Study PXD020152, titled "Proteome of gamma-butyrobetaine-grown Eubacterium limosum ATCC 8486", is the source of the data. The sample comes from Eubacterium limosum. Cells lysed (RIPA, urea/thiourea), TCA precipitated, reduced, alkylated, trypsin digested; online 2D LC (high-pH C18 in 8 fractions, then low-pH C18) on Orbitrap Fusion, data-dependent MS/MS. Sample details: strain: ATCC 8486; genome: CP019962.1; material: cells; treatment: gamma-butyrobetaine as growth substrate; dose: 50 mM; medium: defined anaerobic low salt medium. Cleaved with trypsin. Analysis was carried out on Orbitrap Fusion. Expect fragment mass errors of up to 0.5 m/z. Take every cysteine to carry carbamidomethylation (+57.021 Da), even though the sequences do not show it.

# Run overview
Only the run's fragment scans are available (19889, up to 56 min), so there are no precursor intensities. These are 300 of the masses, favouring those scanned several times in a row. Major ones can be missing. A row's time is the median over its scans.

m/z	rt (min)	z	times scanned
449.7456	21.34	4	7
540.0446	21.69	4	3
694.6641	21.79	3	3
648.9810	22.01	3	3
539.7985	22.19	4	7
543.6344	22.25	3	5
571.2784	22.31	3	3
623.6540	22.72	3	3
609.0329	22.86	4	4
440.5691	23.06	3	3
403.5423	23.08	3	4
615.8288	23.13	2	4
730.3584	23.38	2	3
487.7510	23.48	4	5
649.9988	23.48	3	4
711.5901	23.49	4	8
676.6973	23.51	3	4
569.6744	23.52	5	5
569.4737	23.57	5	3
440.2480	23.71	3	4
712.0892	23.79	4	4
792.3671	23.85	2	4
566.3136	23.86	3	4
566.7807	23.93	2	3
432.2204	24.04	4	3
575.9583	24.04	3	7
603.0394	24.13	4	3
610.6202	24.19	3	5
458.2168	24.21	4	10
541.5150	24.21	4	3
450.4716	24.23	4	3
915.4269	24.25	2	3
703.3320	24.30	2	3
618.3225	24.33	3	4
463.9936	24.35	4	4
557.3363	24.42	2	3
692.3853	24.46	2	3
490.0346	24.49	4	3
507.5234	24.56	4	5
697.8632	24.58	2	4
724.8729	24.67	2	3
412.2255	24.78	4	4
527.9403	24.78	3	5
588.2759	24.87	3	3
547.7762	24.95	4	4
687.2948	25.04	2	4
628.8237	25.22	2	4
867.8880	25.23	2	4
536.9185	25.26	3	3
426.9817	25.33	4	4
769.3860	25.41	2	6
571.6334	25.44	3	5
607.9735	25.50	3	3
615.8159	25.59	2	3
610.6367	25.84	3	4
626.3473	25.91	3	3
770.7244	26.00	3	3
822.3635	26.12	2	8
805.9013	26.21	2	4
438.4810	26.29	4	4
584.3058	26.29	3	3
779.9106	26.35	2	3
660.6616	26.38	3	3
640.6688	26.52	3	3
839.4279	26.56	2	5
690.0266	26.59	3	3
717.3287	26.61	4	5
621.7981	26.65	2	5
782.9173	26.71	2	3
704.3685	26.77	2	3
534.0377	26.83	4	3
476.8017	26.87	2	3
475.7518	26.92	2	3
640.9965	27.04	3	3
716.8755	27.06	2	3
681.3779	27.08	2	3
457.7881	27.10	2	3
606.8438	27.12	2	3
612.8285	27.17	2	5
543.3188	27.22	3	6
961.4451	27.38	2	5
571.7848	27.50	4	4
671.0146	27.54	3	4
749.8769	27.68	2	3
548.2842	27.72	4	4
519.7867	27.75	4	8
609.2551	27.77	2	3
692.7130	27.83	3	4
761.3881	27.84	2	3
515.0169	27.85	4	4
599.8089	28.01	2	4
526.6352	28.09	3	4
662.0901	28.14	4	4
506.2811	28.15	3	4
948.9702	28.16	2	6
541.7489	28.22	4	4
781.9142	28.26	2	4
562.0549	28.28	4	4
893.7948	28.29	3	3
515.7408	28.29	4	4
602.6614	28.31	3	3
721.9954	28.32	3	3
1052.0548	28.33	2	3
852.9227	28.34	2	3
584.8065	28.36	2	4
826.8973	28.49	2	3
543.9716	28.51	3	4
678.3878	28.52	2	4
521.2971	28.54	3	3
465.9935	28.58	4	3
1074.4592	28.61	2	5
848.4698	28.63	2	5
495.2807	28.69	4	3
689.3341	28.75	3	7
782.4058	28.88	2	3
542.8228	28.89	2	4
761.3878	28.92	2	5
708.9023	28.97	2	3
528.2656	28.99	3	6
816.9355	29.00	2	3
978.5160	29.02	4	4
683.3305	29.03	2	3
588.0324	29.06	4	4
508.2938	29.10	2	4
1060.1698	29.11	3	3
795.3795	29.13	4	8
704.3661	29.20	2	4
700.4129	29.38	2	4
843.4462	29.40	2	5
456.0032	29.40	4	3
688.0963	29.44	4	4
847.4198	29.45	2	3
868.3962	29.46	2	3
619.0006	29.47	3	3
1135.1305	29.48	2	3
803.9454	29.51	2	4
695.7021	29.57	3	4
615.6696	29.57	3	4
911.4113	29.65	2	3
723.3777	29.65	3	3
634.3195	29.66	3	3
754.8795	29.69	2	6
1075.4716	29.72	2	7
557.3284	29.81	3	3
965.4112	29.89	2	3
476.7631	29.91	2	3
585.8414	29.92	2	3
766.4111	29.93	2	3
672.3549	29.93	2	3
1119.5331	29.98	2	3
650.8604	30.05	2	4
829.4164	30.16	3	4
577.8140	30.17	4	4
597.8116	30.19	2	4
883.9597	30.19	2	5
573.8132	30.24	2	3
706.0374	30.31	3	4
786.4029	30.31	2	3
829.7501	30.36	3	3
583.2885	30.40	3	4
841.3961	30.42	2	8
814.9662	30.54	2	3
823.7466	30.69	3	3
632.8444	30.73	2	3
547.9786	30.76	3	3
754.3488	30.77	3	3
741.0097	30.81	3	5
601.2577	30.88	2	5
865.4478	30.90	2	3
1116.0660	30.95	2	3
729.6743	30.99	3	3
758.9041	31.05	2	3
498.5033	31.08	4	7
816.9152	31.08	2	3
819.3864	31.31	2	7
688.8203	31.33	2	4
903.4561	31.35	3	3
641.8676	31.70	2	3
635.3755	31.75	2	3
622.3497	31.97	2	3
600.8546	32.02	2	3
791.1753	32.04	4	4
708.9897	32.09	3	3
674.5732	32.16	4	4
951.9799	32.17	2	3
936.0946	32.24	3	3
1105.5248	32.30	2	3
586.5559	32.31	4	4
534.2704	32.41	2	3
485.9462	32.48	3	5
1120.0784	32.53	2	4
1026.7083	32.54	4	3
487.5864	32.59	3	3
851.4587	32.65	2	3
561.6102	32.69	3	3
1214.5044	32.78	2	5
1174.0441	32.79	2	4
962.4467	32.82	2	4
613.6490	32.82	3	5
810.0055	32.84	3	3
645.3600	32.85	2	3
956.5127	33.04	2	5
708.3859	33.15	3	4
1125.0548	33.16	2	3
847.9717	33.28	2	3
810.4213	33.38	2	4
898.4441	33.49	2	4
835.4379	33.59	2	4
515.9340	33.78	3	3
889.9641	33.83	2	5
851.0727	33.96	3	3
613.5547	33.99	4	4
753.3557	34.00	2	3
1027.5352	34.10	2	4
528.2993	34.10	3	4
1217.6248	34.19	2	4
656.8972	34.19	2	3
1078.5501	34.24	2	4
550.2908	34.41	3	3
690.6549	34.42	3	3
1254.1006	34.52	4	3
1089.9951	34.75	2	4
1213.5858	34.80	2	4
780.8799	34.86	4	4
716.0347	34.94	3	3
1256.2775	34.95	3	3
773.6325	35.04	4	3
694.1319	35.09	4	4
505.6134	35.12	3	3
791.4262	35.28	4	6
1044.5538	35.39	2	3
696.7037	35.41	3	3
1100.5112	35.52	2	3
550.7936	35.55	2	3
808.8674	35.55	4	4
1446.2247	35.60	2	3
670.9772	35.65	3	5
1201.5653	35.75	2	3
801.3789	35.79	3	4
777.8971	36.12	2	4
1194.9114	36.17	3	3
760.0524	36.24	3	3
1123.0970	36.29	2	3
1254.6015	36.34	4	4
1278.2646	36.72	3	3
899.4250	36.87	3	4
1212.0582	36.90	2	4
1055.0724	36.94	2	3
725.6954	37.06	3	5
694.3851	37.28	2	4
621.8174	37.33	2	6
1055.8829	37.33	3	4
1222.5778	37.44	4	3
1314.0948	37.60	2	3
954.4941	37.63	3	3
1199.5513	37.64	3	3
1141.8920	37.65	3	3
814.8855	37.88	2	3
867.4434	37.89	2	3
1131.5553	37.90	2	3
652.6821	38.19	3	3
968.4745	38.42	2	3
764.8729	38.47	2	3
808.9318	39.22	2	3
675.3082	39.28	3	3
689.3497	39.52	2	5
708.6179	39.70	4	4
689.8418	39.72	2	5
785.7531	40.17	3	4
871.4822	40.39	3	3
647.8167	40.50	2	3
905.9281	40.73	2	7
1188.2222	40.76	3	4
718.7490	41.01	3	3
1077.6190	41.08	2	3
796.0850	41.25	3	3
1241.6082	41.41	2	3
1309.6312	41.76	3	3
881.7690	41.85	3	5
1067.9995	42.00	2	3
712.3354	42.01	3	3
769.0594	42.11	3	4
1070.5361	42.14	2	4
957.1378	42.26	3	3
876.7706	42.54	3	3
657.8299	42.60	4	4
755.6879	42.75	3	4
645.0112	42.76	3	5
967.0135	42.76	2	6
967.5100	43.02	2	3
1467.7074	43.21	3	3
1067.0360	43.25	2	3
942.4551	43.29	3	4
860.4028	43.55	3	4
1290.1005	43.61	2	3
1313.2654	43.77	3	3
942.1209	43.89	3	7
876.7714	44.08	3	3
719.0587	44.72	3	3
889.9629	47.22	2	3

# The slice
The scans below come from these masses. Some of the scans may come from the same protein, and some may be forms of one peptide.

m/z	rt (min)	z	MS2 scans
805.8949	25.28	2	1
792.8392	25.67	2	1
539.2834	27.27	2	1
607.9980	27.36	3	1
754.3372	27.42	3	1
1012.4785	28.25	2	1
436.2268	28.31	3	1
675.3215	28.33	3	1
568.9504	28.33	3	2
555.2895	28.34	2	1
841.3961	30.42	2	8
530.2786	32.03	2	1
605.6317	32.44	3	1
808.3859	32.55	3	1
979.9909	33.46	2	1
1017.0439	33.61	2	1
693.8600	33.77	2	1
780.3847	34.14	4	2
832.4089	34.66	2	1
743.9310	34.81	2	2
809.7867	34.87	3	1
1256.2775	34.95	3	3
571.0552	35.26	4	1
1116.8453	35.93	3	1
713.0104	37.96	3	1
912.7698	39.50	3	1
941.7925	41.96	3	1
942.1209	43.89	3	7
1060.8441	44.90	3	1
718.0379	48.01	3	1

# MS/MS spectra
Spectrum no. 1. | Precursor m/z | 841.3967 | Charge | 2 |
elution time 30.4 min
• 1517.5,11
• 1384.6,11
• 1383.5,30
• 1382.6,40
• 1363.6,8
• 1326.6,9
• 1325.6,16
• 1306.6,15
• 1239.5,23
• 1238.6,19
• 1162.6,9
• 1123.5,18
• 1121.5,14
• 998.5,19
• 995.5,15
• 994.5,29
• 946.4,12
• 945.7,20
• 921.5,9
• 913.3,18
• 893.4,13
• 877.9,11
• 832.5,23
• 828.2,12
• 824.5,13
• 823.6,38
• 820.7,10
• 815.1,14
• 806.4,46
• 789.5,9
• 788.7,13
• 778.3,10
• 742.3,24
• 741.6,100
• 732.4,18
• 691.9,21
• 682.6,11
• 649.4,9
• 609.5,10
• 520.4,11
Ion assignments: 520.4: y4, 649.4: y5, 691.9: y12²⁺, 741.6: y13²⁺, 778.3: y6, 832.5: parent-H2O²⁺, 893.4: y7, 994.5: y8, 995.5: y8 isotope, 1123.5: y9, 1238.6: y10, 1325.6: y11, 1326.6: y11 isotope, 1382.6: y12, 1383.5: y12 isotope
Call: EAVGSDETDEEFLLK
Assignment confidence: almost certain, 99%
Protein: Aldehyde ferredoxin oxidoreductase (B2M23_16025, A0AAC9W3R8)

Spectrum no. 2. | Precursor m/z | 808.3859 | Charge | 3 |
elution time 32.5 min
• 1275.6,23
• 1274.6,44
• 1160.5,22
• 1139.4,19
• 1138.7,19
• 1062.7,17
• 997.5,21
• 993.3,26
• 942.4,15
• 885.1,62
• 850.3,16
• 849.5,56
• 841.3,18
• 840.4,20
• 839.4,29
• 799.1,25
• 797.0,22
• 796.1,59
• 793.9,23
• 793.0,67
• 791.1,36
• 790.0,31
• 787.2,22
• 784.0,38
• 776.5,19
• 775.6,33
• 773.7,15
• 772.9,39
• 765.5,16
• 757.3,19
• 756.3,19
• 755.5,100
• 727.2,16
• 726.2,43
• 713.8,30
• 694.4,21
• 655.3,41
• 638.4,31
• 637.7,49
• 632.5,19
Ion assignments: 632.5: b12²⁺, 637.7: y11²⁺, 655.3: y5, 713.8: b13²⁺, 726.2: y6, 727.2: y6 isotope, 757.3: b14²⁺, 784.0: b15-H2O²⁺, 793.0: b15²⁺, 839.4: y7, 840.4: y7 isotope, 849.5: b16²⁺, 885.1: b17²⁺, 942.4: b18²⁺, 993.3: b19²⁺, 997.5: y9, 1139.4: b21²⁺, 1160.5: y10
Call: NHEVSPIGSNDLYSALADTYEK
Assignment confidence: almost certain, 99%
Protein: Tetratricopeptide repeat protein (ELLFYP34_03863, A0A6N3GDY1)

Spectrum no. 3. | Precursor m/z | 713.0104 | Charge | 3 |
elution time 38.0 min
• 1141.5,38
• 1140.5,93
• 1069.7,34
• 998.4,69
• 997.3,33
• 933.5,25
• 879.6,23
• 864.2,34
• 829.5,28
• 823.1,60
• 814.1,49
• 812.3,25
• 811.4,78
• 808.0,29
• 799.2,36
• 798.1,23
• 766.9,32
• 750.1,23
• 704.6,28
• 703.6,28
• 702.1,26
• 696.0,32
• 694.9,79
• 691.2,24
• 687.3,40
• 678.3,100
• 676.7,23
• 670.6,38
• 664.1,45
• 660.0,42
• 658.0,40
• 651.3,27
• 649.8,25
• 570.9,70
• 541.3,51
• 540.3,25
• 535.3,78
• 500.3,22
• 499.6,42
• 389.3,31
Ion assignments: 499.6: b11²⁺, 535.3: b12²⁺, 540.3: y4, 541.3: b6, 570.9: b13²⁺, 664.1: b14²⁺, 670.6: y12²⁺, 750.1: b16²⁺, 799.2: b17²⁺ or y15²⁺, 811.4: y7, 812.3: y7 isotope, 864.2: b18²⁺, 997.3: y8, 998.4: b11, 1140.5: b13, 1141.5: b13 isotope
Call: GIADALADAEAAAWDGVEYTK
Assignment confidence: highly likely, 90%
Protein: phosphoenolpyruvate--glycerone phosphotransferase (B2M23_14010, A0AAC9W3Y5)

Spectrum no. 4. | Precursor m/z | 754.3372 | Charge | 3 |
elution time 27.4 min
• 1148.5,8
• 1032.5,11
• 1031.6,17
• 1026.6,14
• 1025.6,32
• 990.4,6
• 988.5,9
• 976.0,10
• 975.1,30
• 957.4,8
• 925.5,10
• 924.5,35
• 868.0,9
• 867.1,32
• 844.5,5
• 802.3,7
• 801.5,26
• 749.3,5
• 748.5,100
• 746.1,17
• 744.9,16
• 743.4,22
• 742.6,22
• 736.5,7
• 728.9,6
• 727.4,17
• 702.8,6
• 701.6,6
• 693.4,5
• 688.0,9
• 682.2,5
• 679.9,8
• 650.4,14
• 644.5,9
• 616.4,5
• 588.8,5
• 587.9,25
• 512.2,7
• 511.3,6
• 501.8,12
Ion assignments: 501.8: y9²⁺, 511.3: b5-H2O, 512.2: b5-NH3, 587.9: y11²⁺, 644.5: y12²⁺, 679.9: y13²⁺, 688.0: y19³⁺, 693.4: y6, 748.5: parent-H2O³⁺, 801.5: y15²⁺, 867.1: y16²⁺, 924.5: y17²⁺, 957.4: b9-NH3, 975.1: y18²⁺, 1031.6: y19²⁺
Call: QALTDMDQAIGDGDHGINM[+15.9949]SR
Assignment confidence: almost certain, 99%
Protein: phosphoenolpyruvate--glycerone phosphotransferase (B2M23_14010, A0AAC9W3Y5)

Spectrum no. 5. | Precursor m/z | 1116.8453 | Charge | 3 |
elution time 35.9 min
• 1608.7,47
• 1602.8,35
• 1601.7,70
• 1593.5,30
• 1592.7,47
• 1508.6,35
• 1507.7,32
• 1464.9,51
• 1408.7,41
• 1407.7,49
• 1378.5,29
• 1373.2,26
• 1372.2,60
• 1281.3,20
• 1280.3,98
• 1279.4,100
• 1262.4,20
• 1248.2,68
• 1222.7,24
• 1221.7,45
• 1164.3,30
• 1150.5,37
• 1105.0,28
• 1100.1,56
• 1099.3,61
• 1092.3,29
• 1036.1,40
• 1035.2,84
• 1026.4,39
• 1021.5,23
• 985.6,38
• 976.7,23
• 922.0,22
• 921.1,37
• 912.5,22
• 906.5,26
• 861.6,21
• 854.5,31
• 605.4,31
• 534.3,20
Ion assignments: 534.3: y4, 605.4: y5, 854.5: b8, 861.6: y14²⁺ or b16-H2O²⁺, 906.5: y7, 921.1: b17²⁺, 976.7: b18-H2O²⁺, 985.6: b18²⁺, 1021.5: y8, 1035.2: b19²⁺, 1099.3: b20²⁺, 1150.5: y9, 1164.3: b21²⁺, 1221.7: b22²⁺, 1262.4: y10-NH3, 1279.4: b23²⁺ or y10, 1372.2: b24²⁺, 1378.5: y11, 1407.7: b25²⁺, 1464.9: b26²⁺, 1507.7: y12, 1508.6: b27²⁺, 1608.7: y13
Call: KLPACGLNPGECELSITEVEEDDWANSWK picked at isotope +1
Assignment confidence: highly likely, 90%
Protein: Ribosomal protein L11 methyltransferase (prmA, A0AAC9QV57)

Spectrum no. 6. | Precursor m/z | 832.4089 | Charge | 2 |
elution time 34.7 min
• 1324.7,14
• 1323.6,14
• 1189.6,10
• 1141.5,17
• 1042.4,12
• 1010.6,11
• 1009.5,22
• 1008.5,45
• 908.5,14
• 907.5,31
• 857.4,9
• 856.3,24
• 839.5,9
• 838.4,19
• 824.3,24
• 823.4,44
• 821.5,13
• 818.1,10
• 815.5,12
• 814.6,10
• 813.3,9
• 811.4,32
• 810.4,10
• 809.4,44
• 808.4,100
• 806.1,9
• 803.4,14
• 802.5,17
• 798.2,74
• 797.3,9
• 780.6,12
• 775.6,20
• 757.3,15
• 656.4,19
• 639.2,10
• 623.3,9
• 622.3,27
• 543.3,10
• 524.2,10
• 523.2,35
Ion assignments: 523.2: y4, 524.2: y4 isotope, 543.3: b5, 622.3: y5, 623.3: y5 isotope, 639.2: b6-NH3, 656.4: b6, 757.3: b7, 775.6: y13²⁺, 808.4: y6, 809.4: y6 isotope, 823.4: parent-H2O²⁺, 838.4: b8-H2O, 839.5: b8-H2O isotope, 856.3: b8, 857.4: b8 isotope, 907.5: y7, 908.5: y7 isotope, 1008.5: y8, 1009.5: y8 isotope, 1042.4: b9, 1141.5: b10, 1323.6: y11, 1324.7: y11 isotope
Call: NPESDLTVWVNYAR
Assignment confidence: almost certain, 99%
Protein: Tetratricopeptide repeat protein (ELLFYP34_03863, A0A6N3GDY1)

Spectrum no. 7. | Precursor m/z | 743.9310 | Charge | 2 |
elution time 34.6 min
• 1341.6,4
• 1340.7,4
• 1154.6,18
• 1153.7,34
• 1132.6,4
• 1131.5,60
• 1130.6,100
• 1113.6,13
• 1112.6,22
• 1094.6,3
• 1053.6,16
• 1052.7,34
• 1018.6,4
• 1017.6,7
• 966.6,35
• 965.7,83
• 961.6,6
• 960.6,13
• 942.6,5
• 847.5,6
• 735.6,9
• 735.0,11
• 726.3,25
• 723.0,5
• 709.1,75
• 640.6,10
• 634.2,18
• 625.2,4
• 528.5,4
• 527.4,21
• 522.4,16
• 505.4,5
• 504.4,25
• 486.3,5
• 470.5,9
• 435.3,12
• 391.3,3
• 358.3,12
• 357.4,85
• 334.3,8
Ion assignments: 334.3: b3, 357.4: y3, 358.3: y3 isotope, 435.3: b4, 470.5: y4, 504.4: b5-H2O, 522.4: b5, 527.4: y5, 528.5: y5 isotope, 625.2: y12-H2O²⁺, 634.2: y12²⁺, 640.6: y6, 735.0: parent-H2O²⁺, 847.5: b8, 942.6: b9-H2O, 960.6: b9, 961.6: b9 isotope, 965.7: y9, 966.6: y9 isotope, 1017.6: b10, 1018.6: b10 isotope, 1052.7: y10, 1053.6: y10 isotope, 1112.6: b11-H2O, 1113.6: b11-H2O isotope, 1130.6: b11, 1131.5: b11 isotope, 1153.7: y11, 1154.6: y11 isotope, 1340.7: b13, 1341.6: b13 isotope
Call: GYLTSPEVLGIPLK
Assignment confidence: almost certain, 99%
Protein: Aldehyde ferredoxin oxidoreductase (B2M23_16025, A0AAC9W3R8)

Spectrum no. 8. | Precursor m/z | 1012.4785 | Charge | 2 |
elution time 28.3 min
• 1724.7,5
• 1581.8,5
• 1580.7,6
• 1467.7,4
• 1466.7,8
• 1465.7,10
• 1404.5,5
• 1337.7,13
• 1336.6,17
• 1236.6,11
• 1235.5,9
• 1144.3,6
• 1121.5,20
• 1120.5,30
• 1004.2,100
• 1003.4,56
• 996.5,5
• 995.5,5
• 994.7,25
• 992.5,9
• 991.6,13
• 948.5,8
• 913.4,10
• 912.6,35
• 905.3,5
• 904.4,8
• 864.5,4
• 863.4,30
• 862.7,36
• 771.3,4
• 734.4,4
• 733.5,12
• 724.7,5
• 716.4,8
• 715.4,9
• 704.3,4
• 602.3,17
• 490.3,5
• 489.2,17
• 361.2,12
Relative to scan 1, this peptide measures about 342.16 Da heavier. Moved by the same mass: that scan's y5 to 991.6 (y8 here), y6 to 1120.5 (y9 here), y7 to 1235.5 (y10 here), y8 to 1336.6 (y11 here), y9 to 1465.7 (y12 here).
Ion assignments: 361.2: y3, 489.2: y4, 490.3: y4 isotope, 602.3: y5, 715.4: y6, 733.5: y12²⁺, 771.3: b8-H2O, 862.7: y7 or y15²⁺, 904.4: b9, 905.3: b9 isotope, 912.6: y16²⁺, 991.6: y8, 992.5: y8 isotope, 1003.4: parent-H2O²⁺, 1120.5: y9, 1121.5: y9 isotope, 1144.3: b11-H2O, 1235.5: y10, 1336.6: y11, 1337.7: y11 isotope, 1404.5: b13-H2O, 1465.7: y12, 1466.7: y12 isotope, 1580.7: y13, 1581.8: y13 isotope, 1724.7: y15
Call: EAVGSDETDEEFLLKGER
Assignment confidence: almost certain, 99%
Protein: Aldehyde ferredoxin oxidoreductase (B2M23_16025, A0AAC9W3R8)

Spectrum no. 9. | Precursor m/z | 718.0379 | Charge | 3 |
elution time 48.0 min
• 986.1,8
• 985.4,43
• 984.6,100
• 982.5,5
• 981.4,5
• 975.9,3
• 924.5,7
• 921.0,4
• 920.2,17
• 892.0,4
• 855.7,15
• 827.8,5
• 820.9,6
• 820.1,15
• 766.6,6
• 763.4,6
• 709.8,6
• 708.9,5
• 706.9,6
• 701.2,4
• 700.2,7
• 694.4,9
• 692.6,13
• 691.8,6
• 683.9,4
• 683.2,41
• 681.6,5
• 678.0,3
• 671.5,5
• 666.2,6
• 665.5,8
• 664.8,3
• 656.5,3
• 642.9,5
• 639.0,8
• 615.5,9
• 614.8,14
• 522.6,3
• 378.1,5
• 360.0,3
Ion assignments: 614.8: y11²⁺, 671.5: y12²⁺, 694.4: y19³⁺, 763.4: y14²⁺, 820.1: y15²⁺, 855.7: y16²⁺, 920.2: y17²⁺, 924.5: b9, 981.4: b10, 984.6: y18²⁺
Call: AIEEAIALIGQADEHLMEAK
Assignment confidence: highly likely, 90%
Protein: Zinc transporter (PTZ04_04285, A0ABT5UKL9)

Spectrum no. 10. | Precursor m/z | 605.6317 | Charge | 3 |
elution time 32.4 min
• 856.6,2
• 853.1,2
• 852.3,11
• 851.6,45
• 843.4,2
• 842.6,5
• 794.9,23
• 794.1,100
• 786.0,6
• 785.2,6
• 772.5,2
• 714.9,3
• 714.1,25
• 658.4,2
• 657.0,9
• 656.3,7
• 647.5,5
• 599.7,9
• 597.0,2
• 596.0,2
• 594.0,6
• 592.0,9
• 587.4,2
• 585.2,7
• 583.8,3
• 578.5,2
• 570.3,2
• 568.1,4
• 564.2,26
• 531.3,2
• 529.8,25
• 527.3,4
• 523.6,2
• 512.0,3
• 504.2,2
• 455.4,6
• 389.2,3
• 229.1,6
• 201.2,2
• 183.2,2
Ion assignments: 201.2: a2, 229.1: b2, 389.2: b3, 455.4: y8²⁺, 504.2: b4, 512.0: y9²⁺, 529.8: y13³⁺, 531.3: y5, 592.0: y10²⁺, 599.7: parent-H2O³⁺, 656.3: y11²⁺, 714.1: y12²⁺, 772.5: y7, 794.1: y13²⁺, 851.6: y14²⁺
Call: LDCDECIHQLLTGIK
Assignment confidence: almost certain, 99%
Protein: Ribosomal protein L11 methyltransferase (prmA, A0AAC9QV57)

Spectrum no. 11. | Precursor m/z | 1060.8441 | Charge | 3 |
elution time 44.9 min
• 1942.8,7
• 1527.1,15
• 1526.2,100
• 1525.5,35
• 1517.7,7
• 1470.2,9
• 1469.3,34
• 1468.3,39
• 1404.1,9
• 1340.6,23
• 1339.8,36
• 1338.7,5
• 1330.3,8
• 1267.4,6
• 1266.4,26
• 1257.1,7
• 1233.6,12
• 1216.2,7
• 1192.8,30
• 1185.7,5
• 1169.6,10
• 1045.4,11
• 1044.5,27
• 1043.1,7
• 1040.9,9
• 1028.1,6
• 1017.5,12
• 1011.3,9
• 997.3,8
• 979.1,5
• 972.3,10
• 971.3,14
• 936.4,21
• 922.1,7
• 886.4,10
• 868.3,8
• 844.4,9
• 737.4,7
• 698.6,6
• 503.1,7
Ion assignments: 503.1: y4, 844.4: b8, 868.3: y7, 922.1: b18²⁺, 971.3: b19²⁺, 997.3: y8, 1040.9: y18²⁺, 1044.5: b10, 1045.4: b10 isotope, 1192.8: b23²⁺, 1233.6: y22²⁺, 1257.1: b24-H2O²⁺, 1266.4: b24²⁺, 1338.7: y11, 1339.8: b25²⁺, 1404.1: b26²⁺, 1468.3: b27²⁺, 1525.5: b28²⁺
Call: N[+0.9840]GETITVQAEGPDEDTAIVELEAFFKENL
Assignment confidence: about even, 50%
Competing matches: NGETITVQ[+0.9840]AEGPDEDTAIVELEAFFKENL (less likely, 15%)
These differ only in where the modification sits.
Protein: HPr family phosphocarrier protein (B2M23_13050, A0AAC9W3T3), if the peptide is right

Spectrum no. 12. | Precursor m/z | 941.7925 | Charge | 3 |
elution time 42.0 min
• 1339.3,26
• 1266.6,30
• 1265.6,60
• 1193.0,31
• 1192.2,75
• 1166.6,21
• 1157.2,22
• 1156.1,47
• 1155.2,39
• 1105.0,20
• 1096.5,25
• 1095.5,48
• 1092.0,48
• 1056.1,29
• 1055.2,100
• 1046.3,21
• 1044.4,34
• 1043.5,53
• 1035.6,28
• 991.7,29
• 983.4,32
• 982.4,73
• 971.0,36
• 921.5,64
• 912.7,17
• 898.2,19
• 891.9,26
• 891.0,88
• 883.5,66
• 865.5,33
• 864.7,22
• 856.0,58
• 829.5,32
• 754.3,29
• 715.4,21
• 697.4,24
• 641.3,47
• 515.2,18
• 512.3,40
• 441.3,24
Ion assignments: 441.3: y3, 512.3: y4, 515.2: b5, 641.3: y5, 697.4: b7-H2O, 715.4: b7, 754.3: y6, 829.5: b16²⁺, 856.0: b17-H2O²⁺, 864.7: b17²⁺, 883.5: y7, 891.0: y16²⁺, 921.5: b18²⁺, 971.0: b19²⁺, 982.4: y8, 983.4: y8 isotope, 1035.6: b20²⁺, 1043.5: b10, 1044.4: b10 isotope, 1055.2: y19²⁺, 1092.0: b21²⁺, 1095.5: y9, 1096.5: y9 isotope, 1155.2: y21²⁺, 1166.6: y10, 1192.2: b23²⁺, 1265.6: b24²⁺, 1339.3: b25²⁺
Call: NGETITVQAEGPDEDTAIVELEAFFK
Assignment confidence: highly likely, 90%
Protein: HPr family phosphocarrier protein (B2M23_13050, A0AAC9W3T3)

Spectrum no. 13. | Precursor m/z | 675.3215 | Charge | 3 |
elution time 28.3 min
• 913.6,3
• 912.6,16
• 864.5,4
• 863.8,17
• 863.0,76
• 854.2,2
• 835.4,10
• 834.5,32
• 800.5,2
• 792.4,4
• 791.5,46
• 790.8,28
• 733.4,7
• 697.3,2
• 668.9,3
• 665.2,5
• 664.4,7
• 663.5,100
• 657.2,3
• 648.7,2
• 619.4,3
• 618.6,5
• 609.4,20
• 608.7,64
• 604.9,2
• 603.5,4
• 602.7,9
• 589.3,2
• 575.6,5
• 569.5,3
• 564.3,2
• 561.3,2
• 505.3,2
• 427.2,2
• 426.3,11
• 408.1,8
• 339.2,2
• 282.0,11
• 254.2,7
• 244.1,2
Ion assignments: 282.0: b3-H2O, 339.2: b4-H2O, 426.3: b5-H2O, 427.2: b5-H2O isotope, 602.7: y16-H2O³⁺ or y5, 608.7: y16³⁺, 609.4: y10-H2O²⁺, 618.6: y10²⁺, 668.9: y11²⁺, 733.4: y12²⁺, 790.8: y13²⁺, 834.5: y14²⁺, 863.0: y15²⁺, 912.6: y16²⁺
Call: EAVGSDETDEEFLLKGER
Assignment confidence: highly likely, 90%
Protein: Aldehyde ferredoxin oxidoreductase (B2M23_16025, A0AAC9W3R8)

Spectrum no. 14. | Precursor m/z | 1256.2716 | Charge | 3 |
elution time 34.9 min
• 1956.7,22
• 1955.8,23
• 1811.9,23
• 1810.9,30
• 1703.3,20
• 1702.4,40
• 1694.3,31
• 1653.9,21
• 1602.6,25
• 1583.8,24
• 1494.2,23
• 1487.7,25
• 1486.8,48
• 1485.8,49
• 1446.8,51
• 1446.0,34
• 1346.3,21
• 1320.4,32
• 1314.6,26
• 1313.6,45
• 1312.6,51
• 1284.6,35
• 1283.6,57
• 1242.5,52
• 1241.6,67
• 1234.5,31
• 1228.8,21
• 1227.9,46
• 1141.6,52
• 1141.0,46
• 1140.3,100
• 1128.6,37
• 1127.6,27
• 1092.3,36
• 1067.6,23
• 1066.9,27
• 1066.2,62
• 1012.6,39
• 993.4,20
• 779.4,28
Ion assignments: nothing assigned
Call: no confident match

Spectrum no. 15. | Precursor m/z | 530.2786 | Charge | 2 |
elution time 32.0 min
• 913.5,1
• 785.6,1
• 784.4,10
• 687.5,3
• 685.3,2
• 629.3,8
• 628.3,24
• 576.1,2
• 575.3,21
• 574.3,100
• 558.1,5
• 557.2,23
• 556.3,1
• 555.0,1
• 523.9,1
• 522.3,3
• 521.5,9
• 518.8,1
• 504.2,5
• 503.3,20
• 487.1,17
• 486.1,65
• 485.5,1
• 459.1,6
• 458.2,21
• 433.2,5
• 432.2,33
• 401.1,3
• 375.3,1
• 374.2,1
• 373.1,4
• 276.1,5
Ion assignments: 276.1: y2, 373.1: b3, 374.2: b3 isotope, 401.1: y8²⁺, 432.2: y4, 433.2: y4 isotope, 458.2: a4, 486.1: b4, 487.1: b4 isotope, 503.3: y5, 504.2: y5 isotope, 521.5: parent-H2O²⁺, 556.3: y6-H2O, 557.2: b5, 558.1: b5 isotope, 574.3: y6, 575.3: y6 isotope, 628.3: b6, 629.3: b6 isotope, 685.3: b7, 687.5: y7, 784.4: b8 or y8-NH3, 913.5: b9
Call: [-17.0265]-QFNIAAGVEK
Assignment confidence: almost certain, 99%
Protein: Aldehyde ferredoxin oxidoreductase (B2M23_16025, A0AAC9W3R8)

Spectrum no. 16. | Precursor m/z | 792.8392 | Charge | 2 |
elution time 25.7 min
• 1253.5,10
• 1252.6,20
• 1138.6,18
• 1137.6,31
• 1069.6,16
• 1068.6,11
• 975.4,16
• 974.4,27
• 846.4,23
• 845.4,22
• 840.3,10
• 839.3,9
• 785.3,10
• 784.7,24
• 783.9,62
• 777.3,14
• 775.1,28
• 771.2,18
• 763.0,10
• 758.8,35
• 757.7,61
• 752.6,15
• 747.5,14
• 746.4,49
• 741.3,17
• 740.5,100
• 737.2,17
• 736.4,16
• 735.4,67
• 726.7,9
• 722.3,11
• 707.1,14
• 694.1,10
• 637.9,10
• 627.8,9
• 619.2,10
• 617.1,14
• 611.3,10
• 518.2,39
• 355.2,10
Ion assignments: 355.2: y3, 518.2: y4, 611.3: b5, 735.4: y12²⁺, 746.4: y6, 747.5: y6 isotope, 783.9: parent-H2O²⁺, 839.3: b7, 845.4: y7, 974.4: y8, 975.4: y8 isotope, 1137.6: y9, 1138.6: y9 isotope, 1252.6: y10, 1253.5: y10 isotope
Call: DGCDYEVEVYAHK
Assignment confidence: almost certain, 99%
Protein: Uncharacterized protein (B2M23_05240, A0AAC9QSM9)

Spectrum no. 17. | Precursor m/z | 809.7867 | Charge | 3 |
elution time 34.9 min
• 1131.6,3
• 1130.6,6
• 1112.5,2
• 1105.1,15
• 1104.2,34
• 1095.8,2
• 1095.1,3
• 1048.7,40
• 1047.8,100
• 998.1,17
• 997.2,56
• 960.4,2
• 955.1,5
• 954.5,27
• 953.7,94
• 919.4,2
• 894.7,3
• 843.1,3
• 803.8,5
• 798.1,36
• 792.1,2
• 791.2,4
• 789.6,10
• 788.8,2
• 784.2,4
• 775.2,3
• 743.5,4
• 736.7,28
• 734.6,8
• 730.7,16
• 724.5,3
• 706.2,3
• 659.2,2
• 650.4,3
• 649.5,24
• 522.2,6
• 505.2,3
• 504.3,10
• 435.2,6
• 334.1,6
Compared with scan 7, the neutral mass is about 940.49 Da heavier. Shared peaks include scan 7's b3, b4, b5, b9 and b11. Shifted by that mass, divided by the ion's charge: that scan's y12²⁺ to 1104.2 (y21²⁺ here).
Ion assignments: 334.1: b3, 435.2: b4, 504.3: b5-H2O, 505.2: b5-H2O isotope, 522.2: b5, 649.5: y12²⁺, 730.7: y21-H2O³⁺ or y21-NH3³⁺, 734.6: y14²⁺, 736.7: y21³⁺, 743.5: y7, 843.1: b16²⁺, 953.7: y18²⁺, 960.4: b9, 997.2: y19²⁺, 1047.8: y20²⁺, 1095.1: y21-H2O²⁺, 1104.2: y21²⁺, 1130.6: b11, 1131.6: b11 isotope
Call: GYLTSPEVLGIPLKTDPLVTEGK
Assignment confidence: almost certain, 99%
Protein: Aldehyde ferredoxin oxidoreductase (B2M23_16025, A0AAC9W3R8)

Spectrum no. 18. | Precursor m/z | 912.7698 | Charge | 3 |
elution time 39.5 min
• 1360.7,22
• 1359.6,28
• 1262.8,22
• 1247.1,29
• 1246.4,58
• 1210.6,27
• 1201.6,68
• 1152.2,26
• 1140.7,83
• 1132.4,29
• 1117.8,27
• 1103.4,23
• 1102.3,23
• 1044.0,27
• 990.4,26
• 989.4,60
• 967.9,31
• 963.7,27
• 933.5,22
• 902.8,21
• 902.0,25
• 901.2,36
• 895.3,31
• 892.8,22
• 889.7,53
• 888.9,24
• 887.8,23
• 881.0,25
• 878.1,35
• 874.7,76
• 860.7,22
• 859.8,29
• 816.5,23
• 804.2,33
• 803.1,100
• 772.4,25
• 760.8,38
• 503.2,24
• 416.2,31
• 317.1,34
Ion assignments: 317.1: y3, 416.2: y4, 503.2: y5, 803.1: y14²⁺ or y7, 859.8: y15²⁺, 874.7: b15²⁺, 967.9: b17²⁺, 989.4: y9, 990.4: y9 isotope, 1103.4: y10-NH3, 1117.8: b19²⁺, 1132.4: b10, 1152.2: b20-H2O²⁺, 1201.6: b21-H2O²⁺, 1210.6: b21²⁺, 1246.4: b22²⁺ or b11, 1359.6: b12, 1360.7: b12 isotope
Call: TLNDEGFEILNIEQMGEWNSVAAR
Assignment confidence: highly likely, 90%
Protein: Ribosomal protein L11 methyltransferase (prmA, A0AAC9QV57)

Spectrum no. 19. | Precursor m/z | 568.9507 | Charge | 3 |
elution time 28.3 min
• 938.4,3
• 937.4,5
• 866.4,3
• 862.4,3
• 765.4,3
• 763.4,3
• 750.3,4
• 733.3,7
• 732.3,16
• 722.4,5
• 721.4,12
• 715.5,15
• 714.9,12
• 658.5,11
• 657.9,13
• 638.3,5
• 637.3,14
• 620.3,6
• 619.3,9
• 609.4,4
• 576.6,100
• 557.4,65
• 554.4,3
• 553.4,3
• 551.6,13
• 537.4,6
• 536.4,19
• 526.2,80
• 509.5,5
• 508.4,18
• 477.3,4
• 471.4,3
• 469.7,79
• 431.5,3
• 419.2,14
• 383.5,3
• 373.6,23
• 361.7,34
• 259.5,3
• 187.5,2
Ion assignments: 361.7: y7²⁺, 469.7: y9²⁺, 526.2: y10²⁺ or y14³⁺, 536.4: y5-NH3 or b4-H2O, 553.4: y5, 554.4: b4, 576.6: y11²⁺ or b10²⁺, 637.3: b5-H2O, 657.9: y12²⁺, 714.9: y13²⁺, 721.4: y7, 722.4: y7 isotope, 750.3: b6-H2O, 937.4: y9, 938.4: y9 isotope
Call: EFNYTITDPAGIHAR
Assignment confidence: almost certain, 99%
Protein: HPr family phosphocarrier protein (B2M23_13050, A0AAC9W3T3)

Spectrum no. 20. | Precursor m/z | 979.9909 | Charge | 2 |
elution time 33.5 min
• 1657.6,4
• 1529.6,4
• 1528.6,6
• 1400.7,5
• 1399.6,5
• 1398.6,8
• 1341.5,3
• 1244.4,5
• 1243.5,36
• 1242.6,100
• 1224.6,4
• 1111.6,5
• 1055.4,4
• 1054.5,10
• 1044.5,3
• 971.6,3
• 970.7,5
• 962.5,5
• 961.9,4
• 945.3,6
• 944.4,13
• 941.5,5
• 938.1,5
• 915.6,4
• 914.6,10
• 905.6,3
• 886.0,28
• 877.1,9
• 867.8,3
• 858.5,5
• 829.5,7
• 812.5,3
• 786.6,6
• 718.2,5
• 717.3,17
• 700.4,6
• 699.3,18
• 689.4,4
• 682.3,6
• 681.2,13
Ion assignments: 689.4: a7, 699.3: b7-H2O, 700.4: b7-H2O isotope, 717.3: b7, 718.2: b7 isotope, 858.5: y16²⁺, 877.1: b16-H2O²⁺, 886.0: b16²⁺, 914.6: b17²⁺, 1224.6: y11-H2O, 1242.6: y11, 1243.5: y11 isotope, 1341.5: y12, 1398.6: y13, 1399.6: y13 isotope, 1400.7: b13, 1528.6: b14, 1529.6: b14 isotope, 1657.6: b15
Call: GWSTEGVPTEEKVQELGL
Assignment confidence: almost certain, 99%
Protein: Aldehyde ferredoxin oxidoreductase (B2M23_16025, A0AAC9W3R8)

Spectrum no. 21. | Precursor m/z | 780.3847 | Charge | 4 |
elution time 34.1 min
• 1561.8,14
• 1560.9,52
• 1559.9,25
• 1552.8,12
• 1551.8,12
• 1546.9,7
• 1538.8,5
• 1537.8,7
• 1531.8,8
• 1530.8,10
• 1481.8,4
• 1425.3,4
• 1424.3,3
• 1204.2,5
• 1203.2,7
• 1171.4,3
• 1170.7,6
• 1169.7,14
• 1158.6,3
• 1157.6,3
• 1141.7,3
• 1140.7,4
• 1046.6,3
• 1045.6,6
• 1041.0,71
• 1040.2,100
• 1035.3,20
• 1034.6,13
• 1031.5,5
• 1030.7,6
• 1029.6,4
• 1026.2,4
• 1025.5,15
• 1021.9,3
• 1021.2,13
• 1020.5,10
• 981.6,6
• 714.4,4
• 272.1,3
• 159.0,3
Ion assignments: nothing assigned
Call: unknown

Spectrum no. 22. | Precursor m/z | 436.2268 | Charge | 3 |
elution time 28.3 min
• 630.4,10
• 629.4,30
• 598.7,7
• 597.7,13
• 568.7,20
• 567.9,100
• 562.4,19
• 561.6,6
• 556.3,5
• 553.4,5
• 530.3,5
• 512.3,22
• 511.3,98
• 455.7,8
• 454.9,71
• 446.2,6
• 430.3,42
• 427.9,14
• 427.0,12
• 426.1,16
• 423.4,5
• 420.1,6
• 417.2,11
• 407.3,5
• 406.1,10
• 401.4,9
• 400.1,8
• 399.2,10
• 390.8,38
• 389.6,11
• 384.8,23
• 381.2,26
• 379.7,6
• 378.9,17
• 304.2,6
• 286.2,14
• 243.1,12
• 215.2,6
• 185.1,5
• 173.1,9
Ion assignments: nothing assigned
Call: unknown

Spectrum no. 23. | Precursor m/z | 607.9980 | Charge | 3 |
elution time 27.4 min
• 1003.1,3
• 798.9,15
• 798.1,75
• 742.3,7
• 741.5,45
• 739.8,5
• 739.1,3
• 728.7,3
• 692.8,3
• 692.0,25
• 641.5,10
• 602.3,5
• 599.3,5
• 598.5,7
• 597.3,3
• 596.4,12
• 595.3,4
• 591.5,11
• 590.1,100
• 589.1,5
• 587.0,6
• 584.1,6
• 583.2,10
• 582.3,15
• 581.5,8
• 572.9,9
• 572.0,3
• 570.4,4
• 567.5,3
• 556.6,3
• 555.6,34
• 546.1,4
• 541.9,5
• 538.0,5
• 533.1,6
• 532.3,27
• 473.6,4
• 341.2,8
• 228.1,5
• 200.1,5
Ion assignments: 200.1: a2, 228.1: b2, 341.2: b3, 473.6: y8²⁺, 532.3: y14³⁺, 541.9: y9²⁺, 581.5: y5-NH3, 595.3: b6-NH3, 598.5: y5, 641.5: y11²⁺, 692.0: y12²⁺, 741.5: y13²⁺, 798.1: y14²⁺
Call: NIIVTAQHMESLRPGR
Assignment confidence: highly likely, 90%
Protein: Triose-phosphate isomerase (PTZ04_06890, A0ABT5UM77)

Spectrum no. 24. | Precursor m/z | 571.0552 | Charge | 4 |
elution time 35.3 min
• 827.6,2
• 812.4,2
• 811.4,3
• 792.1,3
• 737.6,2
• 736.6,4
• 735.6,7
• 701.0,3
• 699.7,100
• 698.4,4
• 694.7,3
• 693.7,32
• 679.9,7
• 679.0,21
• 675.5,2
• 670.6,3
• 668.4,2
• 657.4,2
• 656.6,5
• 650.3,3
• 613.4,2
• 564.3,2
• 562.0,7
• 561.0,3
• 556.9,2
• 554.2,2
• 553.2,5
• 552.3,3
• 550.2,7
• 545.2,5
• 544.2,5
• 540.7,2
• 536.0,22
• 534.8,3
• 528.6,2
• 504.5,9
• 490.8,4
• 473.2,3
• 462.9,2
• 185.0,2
Ion assignments: 185.0: b2, 679.0: y12²⁺, 693.7: y19-H2O³⁺, 698.4: b7, 699.7: y19³⁺, 735.6: y13²⁺, 792.1: y14²⁺, 811.4: b8, 812.4: b8 isotope, 827.6: y15²⁺
Call: AIEEAIALIGQADEHLMEAKK picked at isotope +1
Assignment confidence: highly likely, 90%
Protein: Zinc transporter (PTZ04_04285, A0ABT5UKL9)

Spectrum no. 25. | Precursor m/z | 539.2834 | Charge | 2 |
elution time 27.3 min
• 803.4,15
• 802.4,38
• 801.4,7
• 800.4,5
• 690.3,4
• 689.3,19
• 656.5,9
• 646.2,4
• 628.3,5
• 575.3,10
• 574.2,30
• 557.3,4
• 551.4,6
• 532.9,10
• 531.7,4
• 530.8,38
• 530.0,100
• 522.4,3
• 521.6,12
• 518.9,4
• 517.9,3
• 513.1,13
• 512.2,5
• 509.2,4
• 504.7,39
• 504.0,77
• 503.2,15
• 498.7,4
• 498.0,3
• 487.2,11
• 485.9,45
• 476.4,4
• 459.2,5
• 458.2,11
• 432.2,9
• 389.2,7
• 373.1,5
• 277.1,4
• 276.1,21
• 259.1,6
Relative to scan 15, the neutral mass is about 18.01 Da heavier. Shared peaks include scan 15's y2, y4, y5 and y6. Moved by the same mass: scan 15's b4 to 504.0, b5 to 575.3, b6 to 646.2.
Ion assignments: 276.1: y2, 277.1: b2, 373.1: b3-H2O, 432.2: y4, 487.2: b4-NH3, 503.2: y5, 504.0: b4, 530.0: parent-H2O²⁺, 574.2: y6, 575.3: b5, 628.3: b6-H2O, 646.2: b6, 801.4: y8, 802.4: b8, 803.4: b8 isotope
Call: Q[+0.9840]FNIAAGVEK
Assignment confidence: highly likely, 95%
Protein: Aldehyde ferredoxin oxidoreductase (B2M23_16025, A0AAC9W3R8)

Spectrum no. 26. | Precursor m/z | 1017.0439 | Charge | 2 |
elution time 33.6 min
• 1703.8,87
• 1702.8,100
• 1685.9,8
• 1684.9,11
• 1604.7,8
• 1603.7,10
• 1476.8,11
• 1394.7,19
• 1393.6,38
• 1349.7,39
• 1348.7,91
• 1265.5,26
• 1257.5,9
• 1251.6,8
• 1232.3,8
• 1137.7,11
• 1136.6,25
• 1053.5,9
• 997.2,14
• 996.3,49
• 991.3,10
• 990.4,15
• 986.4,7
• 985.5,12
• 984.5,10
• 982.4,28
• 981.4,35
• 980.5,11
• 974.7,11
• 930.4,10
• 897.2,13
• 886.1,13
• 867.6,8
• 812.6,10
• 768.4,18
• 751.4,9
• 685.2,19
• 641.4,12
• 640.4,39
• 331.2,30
Ion assignments: nothing assigned
Call: unidentified

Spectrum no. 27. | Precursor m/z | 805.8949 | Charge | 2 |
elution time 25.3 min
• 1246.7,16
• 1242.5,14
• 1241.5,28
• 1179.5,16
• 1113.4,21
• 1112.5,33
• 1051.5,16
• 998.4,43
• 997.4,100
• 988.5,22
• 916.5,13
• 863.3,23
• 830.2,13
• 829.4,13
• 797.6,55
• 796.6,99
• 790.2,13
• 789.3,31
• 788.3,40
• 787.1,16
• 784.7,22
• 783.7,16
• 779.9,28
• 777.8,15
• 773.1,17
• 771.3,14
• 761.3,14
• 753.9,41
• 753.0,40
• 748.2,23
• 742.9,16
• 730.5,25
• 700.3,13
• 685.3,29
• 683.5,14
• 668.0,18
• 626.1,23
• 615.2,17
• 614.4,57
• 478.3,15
Ion assignments: nothing assigned
Call: unassigned

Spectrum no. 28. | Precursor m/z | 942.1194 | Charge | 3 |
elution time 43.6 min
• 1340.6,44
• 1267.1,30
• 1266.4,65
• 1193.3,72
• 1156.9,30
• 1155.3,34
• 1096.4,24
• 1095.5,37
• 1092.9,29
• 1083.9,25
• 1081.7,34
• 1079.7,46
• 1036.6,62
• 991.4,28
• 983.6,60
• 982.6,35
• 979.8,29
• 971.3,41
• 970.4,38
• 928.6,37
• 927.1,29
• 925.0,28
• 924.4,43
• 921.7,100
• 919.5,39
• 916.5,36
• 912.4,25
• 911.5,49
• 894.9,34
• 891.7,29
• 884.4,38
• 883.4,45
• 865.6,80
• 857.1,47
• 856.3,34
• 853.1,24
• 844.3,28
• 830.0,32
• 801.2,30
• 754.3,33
Ion assignments: 754.3: y6, 830.0: b16²⁺, 844.3: b8, 865.6: b17²⁺, 883.4: y7, 921.7: b18²⁺, 971.3: b19²⁺, 982.6: y8, 991.4: y18²⁺, 1083.9: b21-H2O²⁺ or b21-NH3²⁺, 1092.9: b21²⁺, 1095.5: y9, 1096.4: y9 isotope, 1155.3: y21²⁺, 1156.9: b22²⁺, 1266.4: b24²⁺
Call: N[+0.9840]GETITVQAEGPDEDTAIVELEAFFK
Assignment confidence: less likely, 35%
Protein: HPr family phosphocarrier protein (B2M23_13050, A0AAC9W3T3), if the peptide is right

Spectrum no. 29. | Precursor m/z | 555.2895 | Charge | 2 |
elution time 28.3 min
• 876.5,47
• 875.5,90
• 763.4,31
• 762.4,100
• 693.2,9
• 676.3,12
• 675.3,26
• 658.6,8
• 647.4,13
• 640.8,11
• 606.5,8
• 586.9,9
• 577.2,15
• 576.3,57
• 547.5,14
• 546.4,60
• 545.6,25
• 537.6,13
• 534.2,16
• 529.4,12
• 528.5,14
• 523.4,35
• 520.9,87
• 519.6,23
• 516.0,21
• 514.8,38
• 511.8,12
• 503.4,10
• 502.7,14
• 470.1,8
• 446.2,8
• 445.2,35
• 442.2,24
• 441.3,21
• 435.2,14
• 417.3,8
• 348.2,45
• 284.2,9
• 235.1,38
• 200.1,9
Ion assignments: 200.1: y2-H2O, 235.1: b2, 348.2: b3, 417.3: b4-H2O, 435.2: b4, 445.2: y5, 446.2: y5 isotope, 511.8: y10²⁺, 534.2: b5, 546.4: parent-H2O²⁺, 576.3: y6, 577.2: y6 isotope, 647.4: b6-H2O, 675.3: y7, 676.3: y7 isotope, 762.4: y8, 763.4: y8 isotope, 875.5: y9, 876.5: y9 isotope
Call: SM[+15.9949]LSVMGLGAK
Assignment confidence: almost certain, 99%
Protein: HPr family phosphocarrier protein (B2M23_13050, A0AAC9W3T3)

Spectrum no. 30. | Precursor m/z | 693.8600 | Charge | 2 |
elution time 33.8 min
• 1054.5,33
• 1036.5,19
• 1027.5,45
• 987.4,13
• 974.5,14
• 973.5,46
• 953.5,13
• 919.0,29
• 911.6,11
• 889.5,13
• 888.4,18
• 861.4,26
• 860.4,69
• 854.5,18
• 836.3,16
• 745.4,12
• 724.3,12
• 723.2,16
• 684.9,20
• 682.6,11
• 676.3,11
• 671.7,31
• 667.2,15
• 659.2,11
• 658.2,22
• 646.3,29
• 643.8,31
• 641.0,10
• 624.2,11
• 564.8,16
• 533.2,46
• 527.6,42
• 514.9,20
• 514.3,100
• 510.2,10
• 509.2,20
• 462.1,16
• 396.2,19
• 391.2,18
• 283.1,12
Ion assignments: 283.1: b3-H2O, 391.2: y3, 396.2: b4-H2O, 462.1: y4, 509.2: b5-H2O, 533.2: y5, 624.2: b6-H2O, 646.3: y6, 684.9: parent-H2O²⁺, 723.2: b7-H2O, 745.4: y7, 854.5: b8, 860.4: y8, 861.4: y8 isotope, 973.5: y9, 974.5: y9 isotope
Call: EGNLLDVIAADEK
Assignment confidence: almost certain, 99%
Protein: Ribosomal protein L11 methyltransferase (prmA, A0AAC9QV57)

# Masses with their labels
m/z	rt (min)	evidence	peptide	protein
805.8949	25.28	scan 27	unknown	-
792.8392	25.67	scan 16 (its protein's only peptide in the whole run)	DGCDYEVEVYAHK	Uncharacterized protein (A0AAC9QSM9) (rests on one peptide)
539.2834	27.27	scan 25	Q[+0.9840]FNIAAGVEK	Aldehyde ferredoxin oxidoreductase (A0AAC9W3R8)
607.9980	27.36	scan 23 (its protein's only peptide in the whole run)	NIIVTAQHMESLRPGR	Triose-phosphate isomerase (A0ABT5UM77) (rests on one peptide)
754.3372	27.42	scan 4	QALTDMDQAIGDGDHGINM[+15.9949]SR	phosphoenolpyruvate--glycerone phosphotransferase (A0AAC9W3Y5)
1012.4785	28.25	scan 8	EAVGSDETDEEFLLKGER	Aldehyde ferredoxin oxidoreductase (A0AAC9W3R8)
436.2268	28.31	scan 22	unknown	-
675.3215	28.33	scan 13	EAVGSDETDEEFLLKGER	Aldehyde ferredoxin oxidoreductase (A0AAC9W3R8)
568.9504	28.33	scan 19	EFNYTITDPAGIHAR	HPr family phosphocarrier protein (A0AAC9W3T3)
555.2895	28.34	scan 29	SM[+15.9949]LSVMGLGAK	HPr family phosphocarrier protein (A0AAC9W3T3)
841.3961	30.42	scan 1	EAVGSDETDEEFLLK	Aldehyde ferredoxin oxidoreductase (A0AAC9W3R8)
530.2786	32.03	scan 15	[-17.0265]-QFNIAAGVEK	Aldehyde ferredoxin oxidoreductase (A0AAC9W3R8)
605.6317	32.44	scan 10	LDCDECIHQLLTGIK	prmA
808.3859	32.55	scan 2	NHEVSPIGSNDLYSALADTYEK	Tetratricopeptide repeat protein (A0A6N3GDY1)
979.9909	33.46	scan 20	GWSTEGVPTEEKVQELGL	Aldehyde ferredoxin oxidoreductase (A0AAC9W3R8)
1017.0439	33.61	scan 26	unknown	-
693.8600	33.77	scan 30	EGNLLDVIAADEK	prmA
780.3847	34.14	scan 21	unknown	-
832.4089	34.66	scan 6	NPESDLTVWVNYAR	Tetratricopeptide repeat protein (A0A6N3GDY1)
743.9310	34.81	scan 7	GYLTSPEVLGIPLK	Aldehyde ferredoxin oxidoreductase (A0AAC9W3R8)
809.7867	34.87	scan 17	GYLTSPEVLGIPLKTDPLVTEGK	Aldehyde ferredoxin oxidoreductase (A0AAC9W3R8)
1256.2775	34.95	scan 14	unknown	-
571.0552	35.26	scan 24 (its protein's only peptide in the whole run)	AIEEAIALIGQADEHLMEAKK picked at isotope +1	Zinc transporter (A0ABT5UKL9) (rests on one peptide)
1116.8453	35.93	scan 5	KLPACGLNPGECELSITEVEEDDWANSWK picked at isotope +1	prmA
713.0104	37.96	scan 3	GIADALADAEAAAWDGVEYTK	phosphoenolpyruvate--glycerone phosphotransferase (A0AAC9W3Y5)
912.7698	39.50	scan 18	TLNDEGFEILNIEQMGEWNSVAAR	prmA
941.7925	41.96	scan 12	NGETITVQAEGPDEDTAIVELEAFFK	HPr family phosphocarrier protein (A0AAC9W3T3)
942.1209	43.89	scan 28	N[+0.9840]GETITVQAEGPDEDTAIVELEAFFK (only a guess)	HPr family phosphocarrier protein (A0AAC9W3T3), if the peptide is right
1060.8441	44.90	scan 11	N[+0.9840]GETITVQAEGPDEDTAIVELEAFFKENL (only a guess)	HPr family phosphocarrier protein (A0AAC9W3T3), if the peptide is right
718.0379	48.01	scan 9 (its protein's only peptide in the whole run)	AIEEAIALIGQADEHLMEAK	Zinc transporter (A0ABT5UKL9) (rests on one peptide)

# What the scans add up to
- Scans 1, 7, 8, 13, 15, 17, 20 and 25: 6 peptides of Aldehyde ferredoxin oxidoreductase (B2M23_16025, A0AAC9W3R8). These scans cover residues 452-474, 512-529, 536-545 and 581-598 of its 598 residues.
- Scans 2 and 6: 2 peptides of Tetratricopeptide repeat protein (ELLFYP34_03863, A0A6N3GDY1). These scans cover residues 135-148 and 176-197 of its 230 residues.
- Scans 3 and 4: 2 peptides of phosphoenolpyruvate--glycerone phosphotransferase (B2M23_14010, A0AAC9W3Y5). These scans cover residues 24-44 and 150-170 of its 213 residues.
- Scans 5, 10, 18 and 30: 4 peptides of Ribosomal protein L11 methyltransferase (prmA, A0AAC9QV57). These scans cover residues 72-115, 230-242 and 288-311 of its 314 residues.
- Scans 9 and 24: 2 peptides of Zinc transporter (PTZ04_04285, A0ABT5UKL9). These scans cover residues 106-126 of its 130 residues.
- Scans 12, 19 and 29: 3 peptides of HPr family phosphocarrier protein (B2M23_13050, A0AAC9W3T3). These scans cover residues 3-17 and 46-82 of its 85 residues. Scans 11 and 28 may belong here too.